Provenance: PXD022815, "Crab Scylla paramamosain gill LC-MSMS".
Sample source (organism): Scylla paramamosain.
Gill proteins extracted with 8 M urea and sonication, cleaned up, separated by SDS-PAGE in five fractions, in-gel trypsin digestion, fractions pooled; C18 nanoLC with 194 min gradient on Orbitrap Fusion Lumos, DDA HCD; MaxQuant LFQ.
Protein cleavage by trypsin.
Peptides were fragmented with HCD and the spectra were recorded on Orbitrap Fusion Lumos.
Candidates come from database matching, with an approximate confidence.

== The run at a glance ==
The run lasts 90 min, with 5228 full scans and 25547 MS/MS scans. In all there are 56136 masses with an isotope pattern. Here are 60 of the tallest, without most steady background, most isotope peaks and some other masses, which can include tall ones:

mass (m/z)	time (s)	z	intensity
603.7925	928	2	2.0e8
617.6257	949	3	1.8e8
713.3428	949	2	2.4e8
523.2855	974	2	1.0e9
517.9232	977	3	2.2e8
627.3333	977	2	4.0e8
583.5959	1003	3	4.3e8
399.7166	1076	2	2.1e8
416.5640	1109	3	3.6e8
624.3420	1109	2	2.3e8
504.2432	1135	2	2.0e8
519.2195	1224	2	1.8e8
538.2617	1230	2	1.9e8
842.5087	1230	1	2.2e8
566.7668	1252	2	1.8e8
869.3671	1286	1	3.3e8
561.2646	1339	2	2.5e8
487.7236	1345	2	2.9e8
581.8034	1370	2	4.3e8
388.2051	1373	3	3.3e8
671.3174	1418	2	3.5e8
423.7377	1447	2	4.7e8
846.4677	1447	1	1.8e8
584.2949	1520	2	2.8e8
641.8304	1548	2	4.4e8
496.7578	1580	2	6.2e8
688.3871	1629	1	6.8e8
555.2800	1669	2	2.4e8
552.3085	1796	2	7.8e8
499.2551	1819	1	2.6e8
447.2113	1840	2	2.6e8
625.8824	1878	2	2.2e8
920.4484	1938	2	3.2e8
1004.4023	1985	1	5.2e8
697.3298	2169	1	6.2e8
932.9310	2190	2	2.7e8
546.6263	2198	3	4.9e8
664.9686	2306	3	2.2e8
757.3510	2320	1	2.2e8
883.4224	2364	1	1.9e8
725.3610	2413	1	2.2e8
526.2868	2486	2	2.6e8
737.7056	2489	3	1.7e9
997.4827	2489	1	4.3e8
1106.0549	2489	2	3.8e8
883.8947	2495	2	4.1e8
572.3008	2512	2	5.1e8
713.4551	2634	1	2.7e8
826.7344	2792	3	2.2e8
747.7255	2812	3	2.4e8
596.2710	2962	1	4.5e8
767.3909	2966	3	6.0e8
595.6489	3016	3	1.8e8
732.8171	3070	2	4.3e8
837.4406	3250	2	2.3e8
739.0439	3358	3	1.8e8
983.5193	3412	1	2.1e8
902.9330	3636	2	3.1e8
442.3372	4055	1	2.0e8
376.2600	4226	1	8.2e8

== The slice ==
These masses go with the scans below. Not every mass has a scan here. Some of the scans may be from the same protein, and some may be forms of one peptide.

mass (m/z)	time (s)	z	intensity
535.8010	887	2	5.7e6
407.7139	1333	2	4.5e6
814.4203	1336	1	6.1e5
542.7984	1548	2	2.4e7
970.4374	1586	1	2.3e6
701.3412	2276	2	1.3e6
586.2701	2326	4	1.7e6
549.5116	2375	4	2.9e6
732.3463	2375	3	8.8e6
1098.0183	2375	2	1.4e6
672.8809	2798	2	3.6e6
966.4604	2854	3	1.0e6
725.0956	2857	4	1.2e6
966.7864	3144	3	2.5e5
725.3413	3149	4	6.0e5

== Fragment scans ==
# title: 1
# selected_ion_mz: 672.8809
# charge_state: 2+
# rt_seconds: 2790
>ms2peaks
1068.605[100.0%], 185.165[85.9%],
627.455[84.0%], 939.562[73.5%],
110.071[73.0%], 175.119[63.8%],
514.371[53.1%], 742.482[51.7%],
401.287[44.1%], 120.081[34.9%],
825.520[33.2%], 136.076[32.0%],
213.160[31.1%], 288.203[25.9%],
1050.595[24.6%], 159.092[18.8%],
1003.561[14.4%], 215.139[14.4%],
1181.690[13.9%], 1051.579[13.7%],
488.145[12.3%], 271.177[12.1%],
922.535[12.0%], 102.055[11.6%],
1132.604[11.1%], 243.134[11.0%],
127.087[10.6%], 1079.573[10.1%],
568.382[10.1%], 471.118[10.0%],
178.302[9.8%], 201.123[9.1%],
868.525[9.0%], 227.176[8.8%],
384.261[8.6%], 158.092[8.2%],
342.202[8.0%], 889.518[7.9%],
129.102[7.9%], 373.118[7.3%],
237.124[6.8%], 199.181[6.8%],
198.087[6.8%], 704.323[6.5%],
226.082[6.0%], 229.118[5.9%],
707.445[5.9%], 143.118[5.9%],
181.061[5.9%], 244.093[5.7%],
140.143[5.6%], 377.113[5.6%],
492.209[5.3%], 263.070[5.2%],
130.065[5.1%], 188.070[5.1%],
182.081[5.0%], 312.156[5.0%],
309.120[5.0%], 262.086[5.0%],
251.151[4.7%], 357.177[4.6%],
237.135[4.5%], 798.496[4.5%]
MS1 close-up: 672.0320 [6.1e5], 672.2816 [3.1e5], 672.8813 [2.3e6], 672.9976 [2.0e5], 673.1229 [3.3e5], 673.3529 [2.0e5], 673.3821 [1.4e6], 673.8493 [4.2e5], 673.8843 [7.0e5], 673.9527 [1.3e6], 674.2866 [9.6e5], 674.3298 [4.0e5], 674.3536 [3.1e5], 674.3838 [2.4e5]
Top candidate: VLENM[Oxidation]DLLLIR [99%]
Protein: Basement membrane-specific heparan sulfate proteoglycan core protein-like (O3P69_003489, A0AAW0UHW4)
Labelled peaks: 175.119 = y_1, 288.203 = y_2, 401.287 = y_3, 514.371 = y_4, 627.455 = y_5, 742.482 = y_6, 889.518 = y_7, 1003.561 = y_8, 1132.604 = y_9, 213.160 = b_2, 342.202 = b_3, 158.092 = y_1-NH3, 271.177 = y_2-NH3, 384.261 = y_3-NH3, 825.520 = y_7-CH4SO, 939.562 = y_8-CH4SO, 1068.605 = y_9-CH4SO, 1181.690 = y_10-CH4SO, 185.165 = a_2, 199.181 = internal LL-CO, 201.123 = internal DL-CO, 215.139 = internal LE-CO, 226.082 = internal EN-H2O, 227.176 = internal LL, 229.118 = internal DL, 243.134 = internal LE, 244.093 = internal EN, 262.086 = internal NM[Oxidation], 263.070 = internal M[Oxidation]D, 357.177 = internal LEN, 377.113 = internal NM[Oxidation]D, 102.055 = Imm-E

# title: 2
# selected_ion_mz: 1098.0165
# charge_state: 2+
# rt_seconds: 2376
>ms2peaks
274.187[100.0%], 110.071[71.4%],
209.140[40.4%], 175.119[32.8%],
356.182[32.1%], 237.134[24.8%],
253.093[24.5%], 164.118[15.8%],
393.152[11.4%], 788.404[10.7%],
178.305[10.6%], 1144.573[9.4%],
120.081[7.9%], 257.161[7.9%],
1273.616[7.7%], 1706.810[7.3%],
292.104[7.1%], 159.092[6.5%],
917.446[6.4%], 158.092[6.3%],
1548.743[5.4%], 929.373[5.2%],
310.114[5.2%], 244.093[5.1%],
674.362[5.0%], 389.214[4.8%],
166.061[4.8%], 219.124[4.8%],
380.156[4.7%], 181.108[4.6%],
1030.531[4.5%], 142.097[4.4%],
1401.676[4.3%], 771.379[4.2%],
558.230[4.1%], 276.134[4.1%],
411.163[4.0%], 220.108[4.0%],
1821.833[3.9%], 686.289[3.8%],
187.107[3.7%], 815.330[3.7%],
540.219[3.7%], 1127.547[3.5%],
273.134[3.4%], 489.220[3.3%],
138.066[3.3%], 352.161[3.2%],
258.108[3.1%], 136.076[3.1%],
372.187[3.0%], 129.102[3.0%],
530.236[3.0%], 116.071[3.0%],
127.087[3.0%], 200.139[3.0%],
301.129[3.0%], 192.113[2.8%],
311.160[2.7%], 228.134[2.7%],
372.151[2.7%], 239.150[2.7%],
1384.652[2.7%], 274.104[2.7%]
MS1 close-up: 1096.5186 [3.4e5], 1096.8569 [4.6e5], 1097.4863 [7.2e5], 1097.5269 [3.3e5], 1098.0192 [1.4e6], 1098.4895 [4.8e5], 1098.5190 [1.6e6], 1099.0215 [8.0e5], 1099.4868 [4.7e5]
Top candidate: HVHDGTFQENIENWVDVR [99%]
Protein: Basement membrane-specific heparan sulfate proteoglycan core protein-like (O3P69_003489, A0AAW0UHW4)
Labelled peaks: 175.119 = y_1, 274.187 = y_2, 389.214 = y_3, 674.362 = y_5, 788.404 = y_6, 917.446 = y_7, 1030.531 = y_8, 1144.573 = y_9, 1273.616 = y_10, 1401.676 = y_11, 1548.743 = y_12, 1706.810 = y_14, 1821.833 = y_15, 237.134 = b_2, 489.220 = b_4, 158.092 = y_1-NH3, 257.161 = y_2-NH3, 372.187 = y_3-NH3, 771.379 = y_6-NH3, 1127.547 = y_9-NH3, 1384.652 = y_11-NH3, 219.124 = b_2-H2O, 356.182 = b_3-H2O, 209.140 = a_2, 200.139 = internal NI-CO, 228.134 = internal NI, 244.093 = internal EN, 253.093 = internal HD, 258.108 = internal QE, 273.134 = internal NW-CO, 274.104 = internal DGT, 276.134 = internal FQ, 301.129 = internal NW, 310.114 = internal HDG, 352.161 = internal VHD, 372.151 = internal QEN, 411.163 = internal HDGT, 110.071 = Imm-H, 120.081 = Imm-F, 159.092 = Imm-W

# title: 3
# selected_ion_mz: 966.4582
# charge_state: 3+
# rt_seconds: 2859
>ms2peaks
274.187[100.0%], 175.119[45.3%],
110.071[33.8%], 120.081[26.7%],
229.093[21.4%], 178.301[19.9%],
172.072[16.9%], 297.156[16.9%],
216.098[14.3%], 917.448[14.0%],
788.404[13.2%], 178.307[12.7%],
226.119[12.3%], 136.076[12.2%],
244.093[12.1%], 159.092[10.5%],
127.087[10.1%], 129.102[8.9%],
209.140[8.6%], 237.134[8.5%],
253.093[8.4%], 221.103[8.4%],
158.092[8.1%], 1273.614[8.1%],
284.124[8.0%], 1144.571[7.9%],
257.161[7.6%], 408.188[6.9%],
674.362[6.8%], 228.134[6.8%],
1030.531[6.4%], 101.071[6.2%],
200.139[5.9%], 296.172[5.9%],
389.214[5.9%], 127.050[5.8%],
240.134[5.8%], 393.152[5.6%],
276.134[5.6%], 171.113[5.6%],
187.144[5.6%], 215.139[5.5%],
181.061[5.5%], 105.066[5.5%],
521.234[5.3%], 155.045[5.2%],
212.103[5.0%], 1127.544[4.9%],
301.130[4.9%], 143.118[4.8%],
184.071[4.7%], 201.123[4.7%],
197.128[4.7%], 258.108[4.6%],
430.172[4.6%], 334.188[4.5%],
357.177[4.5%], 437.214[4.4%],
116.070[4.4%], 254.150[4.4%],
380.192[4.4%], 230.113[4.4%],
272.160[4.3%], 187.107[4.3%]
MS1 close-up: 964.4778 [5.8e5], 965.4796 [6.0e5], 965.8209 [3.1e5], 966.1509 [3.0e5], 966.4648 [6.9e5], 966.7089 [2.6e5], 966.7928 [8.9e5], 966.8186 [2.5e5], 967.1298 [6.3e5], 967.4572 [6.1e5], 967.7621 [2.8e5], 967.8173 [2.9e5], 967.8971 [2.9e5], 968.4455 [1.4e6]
Relative to scan 2, the neutral mass is about 702.33 Da heavier. Shared peaks include scan 2's y_2, y_3, y_5, y_6, y_7, y_8, y_9 and y_10.
Top candidate: GNGLTLM[Oxidation]HVHDGTFQENIENWVDVR [90%]
Protein: Basement membrane-specific heparan sulfate proteoglycan core protein-like (O3P69_003489, A0AAW0UHW4)
Labelled peaks: 175.119 = y_1, 274.187 = y_2, 389.214 = y_3, 674.362 = y_5, 788.404 = y_6, 917.448 = y_7, 1030.531 = y_8, 1144.571 = y_9, 1273.614 = y_10, 172.072 = b_2, 229.093 = b_3, 158.092 = y_1-NH3, 257.161 = y_2-NH3, 1127.544 = y_9-NH3, 155.045 = b_2-NH3, 143.118 = internal GL-CO, 171.113 = internal GL, 187.144 = internal LT-CO, 197.128 = internal LT-H2O, 200.139 = internal NI-CO, 209.140 = internal HV-CO, 215.139 = internal LT, 216.098 = internal EN-CO, 228.134 = internal NI, 230.113 = internal QE-CO, 237.134 = internal HV, 244.093 = internal EN, 253.093 = internal HD, 254.150 = internal GLT-H2O, 258.108 = internal QE, 272.160 = internal GLT, 276.134 = internal FQ, 301.130 = internal NW, 357.177 = internal ENI, 430.172 = internal ENW, 101.071 = Imm-Q, 110.071 = Imm-H, 120.081 = Imm-F, 159.092 = Imm-W

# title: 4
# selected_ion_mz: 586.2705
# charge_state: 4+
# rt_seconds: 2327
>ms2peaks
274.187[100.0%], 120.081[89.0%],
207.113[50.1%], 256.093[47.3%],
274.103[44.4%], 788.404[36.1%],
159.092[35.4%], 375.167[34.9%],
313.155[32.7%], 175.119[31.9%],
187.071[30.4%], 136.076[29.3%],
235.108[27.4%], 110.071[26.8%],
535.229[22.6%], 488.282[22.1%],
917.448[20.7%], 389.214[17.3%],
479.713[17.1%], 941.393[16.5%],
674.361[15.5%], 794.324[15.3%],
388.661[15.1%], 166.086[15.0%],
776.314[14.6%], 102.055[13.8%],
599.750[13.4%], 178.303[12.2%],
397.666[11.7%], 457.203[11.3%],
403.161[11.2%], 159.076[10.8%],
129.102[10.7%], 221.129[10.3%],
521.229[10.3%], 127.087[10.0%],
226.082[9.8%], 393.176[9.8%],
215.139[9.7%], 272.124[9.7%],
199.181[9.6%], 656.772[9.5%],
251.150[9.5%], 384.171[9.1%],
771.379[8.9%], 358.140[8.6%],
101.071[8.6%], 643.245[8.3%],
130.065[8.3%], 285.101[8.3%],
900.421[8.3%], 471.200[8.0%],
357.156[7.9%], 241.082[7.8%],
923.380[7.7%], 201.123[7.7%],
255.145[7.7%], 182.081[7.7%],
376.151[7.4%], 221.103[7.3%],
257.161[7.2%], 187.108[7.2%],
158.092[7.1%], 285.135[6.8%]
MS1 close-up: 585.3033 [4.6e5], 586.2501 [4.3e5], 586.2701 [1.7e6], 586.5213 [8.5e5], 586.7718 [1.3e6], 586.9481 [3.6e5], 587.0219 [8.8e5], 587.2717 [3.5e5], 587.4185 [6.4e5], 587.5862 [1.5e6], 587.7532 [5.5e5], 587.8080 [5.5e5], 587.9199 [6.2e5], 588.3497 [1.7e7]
Compared with scan 3, the neutral mass is about 555.30 Da lighter. The peaks in common include that scan's y_1, y_2, y_3, y_5, y_6 and y_7.
Top candidate: M[Oxidation]HVHDGTFQENIENWVDVR [99%]
Protein: Basement membrane-specific heparan sulfate proteoglycan core protein-like (O3P69_003489, A0AAW0UHW4)
Labelled peaks: 175.119 = y_1, 274.187 = y_2, 389.214 = y_3, 488.282 = y_4, 674.361 = y_5, 788.404 = y_6, 917.448 = y_7, 285.101 = b_2, 384.171 = b_3, 521.229 = b_4, 794.324 = b_7, 397.666 = b_7(2+), 941.393 = b_8, 471.200 = b_8(2+), 535.229 = b_9(2+), 357.156 = b_9(3+), 599.750 = b_10(2+), 656.772 = b_11(2+), 158.092 = y_1-NH3, 257.161 = y_2-NH3, 771.379 = y_6-NH3, 900.421 = y_7-NH3, 221.103 = b_2-CH4SO, 776.314 = b_7-H2O, 388.661 = b_7-H2O(2+), 923.380 = b_8-H2O, 159.076 = internal GT, 256.093 = internal DGT-H2O, 274.103 = internal DGT, 101.071 = Imm-Q, 102.055 = Imm-E, 110.071 = Imm-H, 120.081 = Imm-F, 159.092 = Imm-W

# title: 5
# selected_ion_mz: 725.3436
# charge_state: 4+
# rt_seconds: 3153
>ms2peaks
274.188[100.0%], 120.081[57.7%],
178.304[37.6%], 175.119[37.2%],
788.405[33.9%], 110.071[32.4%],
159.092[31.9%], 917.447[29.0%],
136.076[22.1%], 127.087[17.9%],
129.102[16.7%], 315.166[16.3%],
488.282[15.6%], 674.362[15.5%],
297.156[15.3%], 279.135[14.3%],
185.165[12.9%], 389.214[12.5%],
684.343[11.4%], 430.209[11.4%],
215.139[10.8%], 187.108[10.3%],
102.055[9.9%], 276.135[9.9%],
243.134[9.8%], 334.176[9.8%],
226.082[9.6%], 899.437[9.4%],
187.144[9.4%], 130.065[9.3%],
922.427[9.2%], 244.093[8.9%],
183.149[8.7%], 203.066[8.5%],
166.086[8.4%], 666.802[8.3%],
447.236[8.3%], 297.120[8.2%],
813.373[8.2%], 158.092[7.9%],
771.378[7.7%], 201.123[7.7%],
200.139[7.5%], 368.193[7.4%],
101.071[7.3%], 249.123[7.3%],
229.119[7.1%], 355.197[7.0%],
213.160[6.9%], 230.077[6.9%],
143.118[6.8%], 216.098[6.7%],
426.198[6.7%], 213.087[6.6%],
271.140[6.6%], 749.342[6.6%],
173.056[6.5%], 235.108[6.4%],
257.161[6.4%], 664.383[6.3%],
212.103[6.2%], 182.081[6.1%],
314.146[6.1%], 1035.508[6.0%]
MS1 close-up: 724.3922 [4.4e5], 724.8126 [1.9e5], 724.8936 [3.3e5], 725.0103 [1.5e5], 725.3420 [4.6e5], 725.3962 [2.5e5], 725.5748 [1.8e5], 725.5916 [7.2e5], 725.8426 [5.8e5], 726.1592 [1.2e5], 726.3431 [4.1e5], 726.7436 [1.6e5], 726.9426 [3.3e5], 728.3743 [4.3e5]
Relative to scan 3, the neutral mass is about 0.99 Da heavier. Shared peaks include that scan's y_1, y_2, y_3, y_5, y_6 and y_7.
Top candidate: GN[Deamidated]GLTLM[Oxidation]HVHDGTFQENIENWVDVR [90%]
Protein: Basement membrane-specific heparan sulfate proteoglycan core protein-like (O3P69_003489, A0AAW0UHW4)
Labelled peaks: 175.119 = y_1, 274.188 = y_2, 389.214 = y_3, 488.282 = y_4, 674.362 = y_5, 788.405 = y_6, 917.447 = y_7, 173.056 = b_2, 230.077 = b_3, 749.342 = b_14(2+), 813.373 = b_15(2+), 158.092 = y_1-NH3, 257.161 = y_2-NH3, 771.378 = y_6-NH3, 899.437 = y_7-H2O, 426.198 = b_5-H2O, 666.802 = b_13-H2O(2+), 187.144 = internal LT-CO, 215.139 = internal LT, 216.098 = internal EN-CO, 226.082 = internal EN-H2O, 243.134 = internal IE, 244.093 = internal EN, 249.123 = internal TF, 276.135 = internal FQ, 101.071 = Imm-Q, 102.055 = Imm-E, 110.071 = Imm-H, 120.081 = Imm-F, 159.092 = Imm-W

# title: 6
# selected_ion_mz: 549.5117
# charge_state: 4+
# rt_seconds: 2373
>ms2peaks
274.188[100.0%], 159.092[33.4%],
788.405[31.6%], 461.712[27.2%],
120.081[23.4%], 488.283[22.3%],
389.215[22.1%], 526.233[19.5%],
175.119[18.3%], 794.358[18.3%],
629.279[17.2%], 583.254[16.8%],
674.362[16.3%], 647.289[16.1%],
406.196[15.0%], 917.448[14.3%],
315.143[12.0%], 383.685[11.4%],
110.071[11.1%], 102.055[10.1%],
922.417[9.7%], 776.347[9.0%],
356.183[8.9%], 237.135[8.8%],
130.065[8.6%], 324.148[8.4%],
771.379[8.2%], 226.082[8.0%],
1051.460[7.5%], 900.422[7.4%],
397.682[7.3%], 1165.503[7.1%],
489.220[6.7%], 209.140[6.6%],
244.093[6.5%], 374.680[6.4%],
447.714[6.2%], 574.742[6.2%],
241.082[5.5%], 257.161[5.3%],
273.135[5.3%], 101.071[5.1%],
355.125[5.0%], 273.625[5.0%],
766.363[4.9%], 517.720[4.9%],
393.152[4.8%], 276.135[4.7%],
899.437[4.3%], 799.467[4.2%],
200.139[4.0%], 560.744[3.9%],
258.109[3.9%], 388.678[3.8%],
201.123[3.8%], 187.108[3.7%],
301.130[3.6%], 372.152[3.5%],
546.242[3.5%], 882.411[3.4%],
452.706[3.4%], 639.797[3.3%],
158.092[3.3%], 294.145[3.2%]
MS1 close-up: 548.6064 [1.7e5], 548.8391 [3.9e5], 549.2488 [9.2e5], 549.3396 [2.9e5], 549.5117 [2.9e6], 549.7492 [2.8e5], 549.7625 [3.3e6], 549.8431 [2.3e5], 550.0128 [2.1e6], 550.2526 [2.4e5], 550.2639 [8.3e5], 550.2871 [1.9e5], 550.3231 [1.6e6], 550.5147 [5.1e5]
Same neutral mass as scan 2, in a different charge state and at about the same time. Recurring here: that scan's b_2, b_4, y_1, y_2, y_3, y_5, y_6 and y_7.
Top candidate: HVHDGTFQENIENWVDVR [99%]
Protein: Basement membrane-specific heparan sulfate proteoglycan core protein-like (O3P69_003489, A0AAW0UHW4)
Labelled peaks: 175.119 = y_1, 274.188 = y_2, 389.215 = y_3, 488.283 = y_4, 674.362 = y_5, 788.405 = y_6, 917.448 = y_7, 237.135 = b_2, 489.220 = b_4, 546.242 = b_5, 273.625 = b_5(2+), 647.289 = b_6, 324.148 = b_6(2+), 794.358 = b_7, 397.682 = b_7(2+), 922.417 = b_8, 461.712 = b_8(2+), 1051.460 = b_9, 526.233 = b_9(2+), 1165.503 = b_10, 583.254 = b_10(2+), 639.797 = b_11(2+), 158.092 = y_1-NH3, 257.161 = y_2-NH3, 771.379 = y_6-NH3, 899.437 = y_7-H2O, 900.422 = y_7-NH3, 766.363 = y_12-NH3(2+), 356.183 = b_3-H2O, 629.279 = b_6-H2O, 315.143 = b_6-H2O(2+), 776.347 = b_7-H2O, 388.678 = b_7-H2O(2+), 452.706 = b_8-H2O(2+), 517.720 = b_9-NH3(2+), 574.742 = b_10-NH3(2+), 209.140 = a_2, 226.082 = internal EN-H2O, 244.093 = internal EN, 258.109 = internal QE, 273.135 = internal NW-CO, 276.135 = internal FQ, 301.130 = internal NW, 372.152 = internal QEN, 101.071 = Imm-Q, 102.055 = Imm-E, 110.071 = Imm-H, 120.081 = Imm-F, 159.092 = Imm-W

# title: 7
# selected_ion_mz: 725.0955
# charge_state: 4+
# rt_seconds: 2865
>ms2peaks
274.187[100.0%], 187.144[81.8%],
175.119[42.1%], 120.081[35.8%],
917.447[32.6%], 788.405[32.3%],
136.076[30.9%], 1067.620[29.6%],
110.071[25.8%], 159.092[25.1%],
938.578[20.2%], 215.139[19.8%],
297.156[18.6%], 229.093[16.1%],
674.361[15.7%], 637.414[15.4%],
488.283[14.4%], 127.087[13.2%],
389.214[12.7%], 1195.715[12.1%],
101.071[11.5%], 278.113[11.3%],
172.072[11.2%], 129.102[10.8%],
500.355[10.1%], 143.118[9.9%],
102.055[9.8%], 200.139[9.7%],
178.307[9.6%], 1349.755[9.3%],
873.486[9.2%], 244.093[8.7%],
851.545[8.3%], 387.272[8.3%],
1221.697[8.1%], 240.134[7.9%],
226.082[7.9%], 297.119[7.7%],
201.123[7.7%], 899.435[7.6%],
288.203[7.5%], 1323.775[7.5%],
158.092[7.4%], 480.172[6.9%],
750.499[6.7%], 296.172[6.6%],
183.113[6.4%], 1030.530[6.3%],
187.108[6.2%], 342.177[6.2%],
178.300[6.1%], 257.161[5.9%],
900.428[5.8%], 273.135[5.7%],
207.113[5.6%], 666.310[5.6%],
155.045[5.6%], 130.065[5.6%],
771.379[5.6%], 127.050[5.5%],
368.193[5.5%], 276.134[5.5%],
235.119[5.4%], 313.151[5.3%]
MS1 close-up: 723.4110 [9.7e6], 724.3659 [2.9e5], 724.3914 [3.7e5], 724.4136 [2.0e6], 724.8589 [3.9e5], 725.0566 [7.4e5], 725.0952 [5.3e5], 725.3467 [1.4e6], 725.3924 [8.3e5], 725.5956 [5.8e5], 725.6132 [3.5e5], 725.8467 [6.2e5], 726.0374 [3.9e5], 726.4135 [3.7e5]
Same neutral mass as scan 3, in a different charge state and at about the same time. Shared peaks include that scan's b_3, y_1, y_2, y_3, y_5, y_6, y_7 and y_8.
Top candidate: GNGLTLM[Oxidation]HVHDGTFQENIENWVDVR [90%]
Protein: Basement membrane-specific heparan sulfate proteoglycan core protein-like (O3P69_003489, A0AAW0UHW4)
Labelled peaks: 175.119 = y_1, 274.187 = y_2, 389.214 = y_3, 488.283 = y_4, 674.361 = y_5, 788.405 = y_6, 917.447 = y_7, 1030.530 = y_8, 172.072 = b_2, 229.093 = b_3, 342.177 = b_4, 158.092 = y_1-NH3, 257.161 = y_2-NH3, 771.379 = y_6-NH3, 899.435 = y_7-H2O, 900.428 = y_7-NH3, 155.045 = b_2-NH3, 666.310 = b_13-H2O(2+), 187.144 = internal LT-CO, 215.139 = internal LT, 226.082 = internal EN-H2O, 244.093 = internal EN, 276.134 = internal FQ, 101.071 = Imm-Q, 102.055 = Imm-E, 110.071 = Imm-H, 120.081 = Imm-F, 159.092 = Imm-W

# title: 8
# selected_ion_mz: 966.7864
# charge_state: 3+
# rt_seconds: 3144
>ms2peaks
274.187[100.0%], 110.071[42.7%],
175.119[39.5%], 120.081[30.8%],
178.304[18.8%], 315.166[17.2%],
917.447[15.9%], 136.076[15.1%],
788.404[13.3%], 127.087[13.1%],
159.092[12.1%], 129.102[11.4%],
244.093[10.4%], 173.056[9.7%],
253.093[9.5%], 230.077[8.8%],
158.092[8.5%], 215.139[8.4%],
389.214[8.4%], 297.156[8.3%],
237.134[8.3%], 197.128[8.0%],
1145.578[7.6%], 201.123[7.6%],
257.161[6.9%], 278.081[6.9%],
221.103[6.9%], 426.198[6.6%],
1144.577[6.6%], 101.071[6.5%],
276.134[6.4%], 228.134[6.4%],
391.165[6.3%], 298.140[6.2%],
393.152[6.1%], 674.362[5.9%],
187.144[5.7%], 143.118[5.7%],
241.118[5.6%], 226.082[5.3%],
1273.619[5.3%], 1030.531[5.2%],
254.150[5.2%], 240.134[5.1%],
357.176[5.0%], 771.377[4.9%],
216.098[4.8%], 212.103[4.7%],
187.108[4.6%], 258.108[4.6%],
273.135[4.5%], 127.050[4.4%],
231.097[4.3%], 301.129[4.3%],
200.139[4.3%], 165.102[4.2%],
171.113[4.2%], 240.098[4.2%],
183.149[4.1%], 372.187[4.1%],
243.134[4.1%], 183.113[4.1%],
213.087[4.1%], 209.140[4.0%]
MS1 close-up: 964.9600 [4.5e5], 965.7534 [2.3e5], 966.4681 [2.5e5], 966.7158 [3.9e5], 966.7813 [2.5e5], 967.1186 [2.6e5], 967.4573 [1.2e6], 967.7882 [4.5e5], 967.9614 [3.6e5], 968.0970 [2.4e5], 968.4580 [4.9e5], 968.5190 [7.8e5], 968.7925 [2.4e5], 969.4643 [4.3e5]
Same neutral mass as scan 5, at another charge and at about the same time. Shared peaks include scan 5's b_2, b_3, y_1, y_2, y_3, y_5, y_6 and y_7.
Top candidate: GN[Deamidated]GLTLM[Oxidation]HVHDGTFQENIENWVDVR [85%]
Protein: Basement membrane-specific heparan sulfate proteoglycan core protein-like (O3P69_003489, A0AAW0UHW4)
Labelled peaks: 175.119 = y_1, 274.187 = y_2, 389.214 = y_3, 674.362 = y_5, 788.404 = y_6, 917.447 = y_7, 1030.531 = y_8, 1144.577 = y_9, 1273.619 = y_10, 173.056 = b_2, 230.077 = b_3, 158.092 = y_1-NH3, 257.161 = y_2-NH3, 372.187 = y_3-NH3, 771.377 = y_6-NH3, 426.198 = b_5-H2O, 143.118 = internal GL-CO, 171.113 = internal GL, 187.144 = internal LT-CO, 197.128 = internal LT-H2O, 200.139 = internal NI-CO, 209.140 = internal HV-CO, 215.139 = internal LT, 216.098 = internal EN-CO, 226.082 = internal EN-H2O, 228.134 = internal NI, 237.134 = internal HV, 240.098 = internal QE-H2O, 243.134 = internal IE, 244.093 = internal EN, 253.093 = internal HD, 258.108 = internal QE, 273.135 = internal NW-CO, 276.134 = internal FQ, 301.129 = internal NW, 357.176 = internal ENI, 101.071 = Imm-Q, 110.071 = Imm-H, 120.081 = Imm-F, 159.092 = Imm-W, 1145.578 = y_9 13C

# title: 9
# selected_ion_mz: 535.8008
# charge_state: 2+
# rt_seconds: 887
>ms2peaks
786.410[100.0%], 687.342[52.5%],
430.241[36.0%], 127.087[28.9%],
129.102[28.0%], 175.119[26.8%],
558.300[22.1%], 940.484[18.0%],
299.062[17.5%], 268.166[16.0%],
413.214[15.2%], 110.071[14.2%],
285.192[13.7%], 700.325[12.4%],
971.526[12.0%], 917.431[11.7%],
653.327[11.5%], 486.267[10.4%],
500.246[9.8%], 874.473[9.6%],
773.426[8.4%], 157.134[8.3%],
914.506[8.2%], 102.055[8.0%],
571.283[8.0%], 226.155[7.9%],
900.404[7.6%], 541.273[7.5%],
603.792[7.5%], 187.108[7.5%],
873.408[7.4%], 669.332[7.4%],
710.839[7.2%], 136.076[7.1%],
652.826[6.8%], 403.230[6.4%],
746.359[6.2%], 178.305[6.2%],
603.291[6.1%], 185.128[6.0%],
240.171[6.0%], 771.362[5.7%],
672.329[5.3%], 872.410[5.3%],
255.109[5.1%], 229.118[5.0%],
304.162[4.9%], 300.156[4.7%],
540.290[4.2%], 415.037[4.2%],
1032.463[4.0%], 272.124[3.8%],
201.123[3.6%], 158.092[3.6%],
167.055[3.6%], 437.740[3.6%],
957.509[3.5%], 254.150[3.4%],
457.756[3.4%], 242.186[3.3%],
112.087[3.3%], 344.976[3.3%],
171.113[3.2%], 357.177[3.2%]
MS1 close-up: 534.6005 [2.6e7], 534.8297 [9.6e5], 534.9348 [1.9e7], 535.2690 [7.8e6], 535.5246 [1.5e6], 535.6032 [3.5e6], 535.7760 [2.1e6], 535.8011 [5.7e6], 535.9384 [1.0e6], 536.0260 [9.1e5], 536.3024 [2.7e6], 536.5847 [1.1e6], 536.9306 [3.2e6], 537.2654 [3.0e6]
Top candidate: IK[Carbamyl]VEQPASR [75%]; alternatively [Carbamyl]-IKVEQPASR [10%]
Localization is not certain.
Protein: Basement membrane-specific heparan sulfate proteoglycan core protein-like (O3P69_003489, A0AAW0UHW4)
Labelled peaks for the first candidate: 175.119 = y_1, 430.241 = y_4, 558.300 = y_5, 687.342 = y_6, 786.410 = y_7, 957.509 = y_8, 285.192 = b_2, 158.092 = y_1-NH3, 413.214 = y_4-NH3, 540.290 = y_5-H2O, 541.273 = y_5-NH3, 669.332 = y_6-H2O, 940.484 = y_8-NH3, 268.166 = b_2-NH3, 201.123 = internal VE-CO, 229.118 = internal VE, 357.177 = internal VEQ, 102.055 = Imm-E, 112.087 = Imm-R-NH3

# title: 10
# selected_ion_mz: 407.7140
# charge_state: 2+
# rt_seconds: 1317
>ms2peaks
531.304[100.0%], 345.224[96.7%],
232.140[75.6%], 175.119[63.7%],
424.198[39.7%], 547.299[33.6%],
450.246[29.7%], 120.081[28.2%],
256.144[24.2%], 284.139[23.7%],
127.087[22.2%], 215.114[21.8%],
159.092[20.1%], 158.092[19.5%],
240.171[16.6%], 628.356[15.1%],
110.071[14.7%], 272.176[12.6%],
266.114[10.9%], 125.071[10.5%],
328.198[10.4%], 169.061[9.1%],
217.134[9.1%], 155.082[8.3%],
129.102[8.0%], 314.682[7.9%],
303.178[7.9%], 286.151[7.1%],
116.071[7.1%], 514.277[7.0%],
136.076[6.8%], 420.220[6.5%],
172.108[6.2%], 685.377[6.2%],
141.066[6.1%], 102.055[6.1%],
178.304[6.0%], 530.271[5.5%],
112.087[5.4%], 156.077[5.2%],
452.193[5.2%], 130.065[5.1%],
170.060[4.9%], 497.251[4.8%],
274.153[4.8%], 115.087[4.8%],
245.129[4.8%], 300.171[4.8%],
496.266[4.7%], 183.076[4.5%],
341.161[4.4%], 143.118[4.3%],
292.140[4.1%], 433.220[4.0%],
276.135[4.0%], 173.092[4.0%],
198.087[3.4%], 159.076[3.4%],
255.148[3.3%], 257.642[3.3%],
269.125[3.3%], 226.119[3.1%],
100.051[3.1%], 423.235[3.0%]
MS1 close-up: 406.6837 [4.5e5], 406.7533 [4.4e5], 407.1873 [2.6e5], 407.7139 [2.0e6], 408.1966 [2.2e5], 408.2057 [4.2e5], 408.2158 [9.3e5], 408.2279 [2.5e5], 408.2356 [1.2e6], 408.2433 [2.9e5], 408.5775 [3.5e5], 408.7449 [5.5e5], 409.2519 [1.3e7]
Top candidate: EGPWLGR [98%]
Protein: Basement membrane-specific heparan sulfate proteoglycan core protein-like (O3P69_003489, A0AAW0UHW4)
Labelled peaks: 175.119 = y_1, 232.140 = y_2, 345.224 = y_3, 531.304 = y_4, 628.356 = y_5, 314.682 = y_5(2+), 685.377 = y_6, 158.092 = y_1-NH3, 215.114 = y_2-NH3, 328.198 = y_3-NH3, 514.277 = y_4-NH3, 257.642 = y_4-NH3(2+), 169.061 = b_2-H2O, 266.114 = b_3-H2O, 452.193 = b_4-H2O, 102.055 = a_1, 159.076 = a_2, 127.087 = internal GP-CO, 155.082 = internal GP, 256.144 = internal PW-CO, 272.176 = internal WL-CO, 284.139 = internal PW, 300.171 = internal WL, 341.161 = internal GPW, 112.087 = Imm-R-NH3, 159.092 = Imm-W

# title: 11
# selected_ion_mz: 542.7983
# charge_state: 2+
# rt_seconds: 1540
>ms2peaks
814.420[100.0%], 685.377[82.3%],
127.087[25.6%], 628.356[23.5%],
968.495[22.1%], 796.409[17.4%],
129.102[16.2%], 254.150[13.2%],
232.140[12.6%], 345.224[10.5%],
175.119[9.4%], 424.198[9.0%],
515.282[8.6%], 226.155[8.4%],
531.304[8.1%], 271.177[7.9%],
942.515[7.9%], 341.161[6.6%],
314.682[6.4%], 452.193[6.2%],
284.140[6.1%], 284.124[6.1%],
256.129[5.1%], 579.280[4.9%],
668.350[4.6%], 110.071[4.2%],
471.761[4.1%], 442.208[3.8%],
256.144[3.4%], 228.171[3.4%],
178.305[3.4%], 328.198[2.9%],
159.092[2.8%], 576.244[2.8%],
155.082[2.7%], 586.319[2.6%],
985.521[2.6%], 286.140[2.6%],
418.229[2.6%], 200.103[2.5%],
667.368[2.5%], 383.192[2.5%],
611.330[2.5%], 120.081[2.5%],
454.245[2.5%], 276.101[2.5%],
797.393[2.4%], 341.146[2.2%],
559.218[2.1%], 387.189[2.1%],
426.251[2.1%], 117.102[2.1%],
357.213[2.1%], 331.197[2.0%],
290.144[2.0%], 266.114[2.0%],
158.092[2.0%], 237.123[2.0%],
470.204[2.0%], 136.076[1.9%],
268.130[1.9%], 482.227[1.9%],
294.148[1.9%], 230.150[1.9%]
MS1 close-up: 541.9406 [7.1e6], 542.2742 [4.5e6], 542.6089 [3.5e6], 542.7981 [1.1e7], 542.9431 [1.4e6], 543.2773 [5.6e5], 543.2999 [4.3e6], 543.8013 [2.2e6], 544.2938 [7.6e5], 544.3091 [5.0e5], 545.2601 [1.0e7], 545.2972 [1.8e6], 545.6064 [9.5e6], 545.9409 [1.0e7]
Relative to scan 10, this peptide measures about 270.17 Da heavier. Shared peaks include scan 10's y_1, y_2, y_3, y_4, y_5, y_5(2+) and y_6.
Top candidate: VK[Carbamyl]EGPWLGR [50%]; alternatively [Carbamyl]-VKEGPWLGR [35%]
Localization is not certain.
Protein: Basement membrane-specific heparan sulfate proteoglycan core protein-like (O3P69_003489, A0AAW0UHW4)
Labelled peaks for the first candidate: 175.119 = y_1, 232.140 = y_2, 345.224 = y_3, 531.304 = y_4, 628.356 = y_5, 314.682 = y_5(2+), 685.377 = y_6, 814.420 = y_7, 985.521 = y_8, 271.177 = b_2, 158.092 = y_1-NH3, 328.198 = y_3-NH3, 611.330 = y_5-NH3, 668.350 = y_6-NH3, 796.409 = y_7-H2O, 797.393 = y_7-NH3, 968.495 = y_8-NH3, 254.150 = b_2-NH3, 383.192 = b_3-NH3, 418.229 = b_7-H2O(2+), 127.087 = internal GP-CO, 155.082 = internal GP, 256.144 = internal PW-CO, 266.114 = internal EGP-H2O, 284.124 = internal EGP, 284.140 = internal PW, 341.161 = internal GPW, 454.245 = internal GPWL, 470.204 = internal EGPW, 159.092 = Imm-W

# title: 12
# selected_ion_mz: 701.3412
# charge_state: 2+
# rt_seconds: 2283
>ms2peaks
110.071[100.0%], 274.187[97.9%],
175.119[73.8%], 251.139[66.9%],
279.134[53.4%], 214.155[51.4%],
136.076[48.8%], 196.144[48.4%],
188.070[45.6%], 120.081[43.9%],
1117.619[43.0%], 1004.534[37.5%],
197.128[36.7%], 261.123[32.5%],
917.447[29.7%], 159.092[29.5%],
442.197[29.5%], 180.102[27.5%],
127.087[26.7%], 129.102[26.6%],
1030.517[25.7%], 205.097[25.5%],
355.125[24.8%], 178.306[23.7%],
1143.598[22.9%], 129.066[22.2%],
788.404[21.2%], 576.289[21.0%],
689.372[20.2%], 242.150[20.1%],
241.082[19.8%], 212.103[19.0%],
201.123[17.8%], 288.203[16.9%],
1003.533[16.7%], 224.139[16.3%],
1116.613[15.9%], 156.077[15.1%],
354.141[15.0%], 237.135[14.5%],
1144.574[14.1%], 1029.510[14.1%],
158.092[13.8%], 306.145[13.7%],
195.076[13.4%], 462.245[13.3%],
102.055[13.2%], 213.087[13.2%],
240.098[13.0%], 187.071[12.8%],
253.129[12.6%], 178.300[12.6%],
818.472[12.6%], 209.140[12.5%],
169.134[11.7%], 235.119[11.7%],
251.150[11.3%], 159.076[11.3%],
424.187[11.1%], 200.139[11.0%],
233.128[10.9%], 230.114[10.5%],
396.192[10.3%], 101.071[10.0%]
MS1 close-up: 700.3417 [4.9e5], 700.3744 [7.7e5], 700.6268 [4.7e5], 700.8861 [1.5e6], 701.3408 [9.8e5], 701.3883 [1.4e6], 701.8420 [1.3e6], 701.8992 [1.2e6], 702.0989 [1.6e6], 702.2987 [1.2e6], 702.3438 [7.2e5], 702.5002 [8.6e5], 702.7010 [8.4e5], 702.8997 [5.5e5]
Compared with scan 6, the neutral mass is about 793.35 Da lighter. Shared peaks include that scan's y_1, y_2, y_6 and y_7.
Top candidate: QENIENWVDVR [99%]
Protein: Basement membrane-specific heparan sulfate proteoglycan core protein-like (O3P69_003489, A0AAW0UHW4)
Labelled peaks: 175.119 = y_1, 274.187 = y_2, 788.404 = y_6, 917.447 = y_7, 1144.574 = y_9, 158.092 = y_1-NH3, 240.098 = b_2-H2O, 241.082 = b_2-NH3, 354.141 = b_3-H2O, 355.125 = b_3-NH3, 101.071 = a_1, 230.114 = a_2, 102.055 = Imm-E, 159.092 = Imm-W

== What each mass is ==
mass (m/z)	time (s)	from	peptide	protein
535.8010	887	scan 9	IK[Carbamyl]VEQPASR (site uncertain)	Basement membrane-specific heparan sulfate proteoglycan core protein-like (A0AAW0UHW4)
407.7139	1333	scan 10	EGPWLGR	Basement membrane-specific heparan sulfate proteoglycan core protein-like (A0AAW0UHW4)
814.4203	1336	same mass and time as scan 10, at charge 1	EGPWLGR	Basement membrane-specific heparan sulfate proteoglycan core protein-like (A0AAW0UHW4)
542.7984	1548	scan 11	VK[Carbamyl]EGPWLGR (site uncertain)	Basement membrane-specific heparan sulfate proteoglycan core protein-like (A0AAW0UHW4)
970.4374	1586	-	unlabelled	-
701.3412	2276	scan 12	QENIENWVDVR	Basement membrane-specific heparan sulfate proteoglycan core protein-like (A0AAW0UHW4)
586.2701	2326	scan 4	M[Oxidation]HVHDGTFQENIENWVDVR	Basement membrane-specific heparan sulfate proteoglycan core protein-like (A0AAW0UHW4)
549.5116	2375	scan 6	HVHDGTFQENIENWVDVR	Basement membrane-specific heparan sulfate proteoglycan core protein-like (A0AAW0UHW4)
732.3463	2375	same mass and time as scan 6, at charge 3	HVHDGTFQENIENWVDVR	Basement membrane-specific heparan sulfate proteoglycan core protein-like (A0AAW0UHW4)
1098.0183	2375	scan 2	HVHDGTFQENIENWVDVR	Basement membrane-specific heparan sulfate proteoglycan core protein-like (A0AAW0UHW4)
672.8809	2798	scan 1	VLENM[Oxidation]DLLLIR	Basement membrane-specific heparan sulfate proteoglycan core protein-like (A0AAW0UHW4)
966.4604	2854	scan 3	GNGLTLM[Oxidation]HVHDGTFQENIENWVDVR	Basement membrane-specific heparan sulfate proteoglycan core protein-like (A0AAW0UHW4)
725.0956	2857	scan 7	GNGLTLM[Oxidation]HVHDGTFQENIENWVDVR	Basement membrane-specific heparan sulfate proteoglycan core protein-like (A0AAW0UHW4)
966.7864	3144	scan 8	GN[Deamidated]GLTLM[Oxidation]HVHDGTFQENIENWVDVR	Basement membrane-specific heparan sulfate proteoglycan core protein-like (A0AAW0UHW4)
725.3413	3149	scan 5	GN[Deamidated]GLTLM[Oxidation]HVHDGTFQENIENWVDVR	Basement membrane-specific heparan sulfate proteoglycan core protein-like (A0AAW0UHW4)

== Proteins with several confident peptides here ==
- Scans 1, 2, 3, 4, 5, 6, 7, 8, 9, 10, 11 and 12: 8 peptides of Basement membrane-specific heparan sulfate proteoglycan core protein-like (O3P69_003489, A0AAW0UHW4). These scans cover residues 2214-2238, 2255-2263, 2269-2279 and 2337-2345 of its 2412 residues.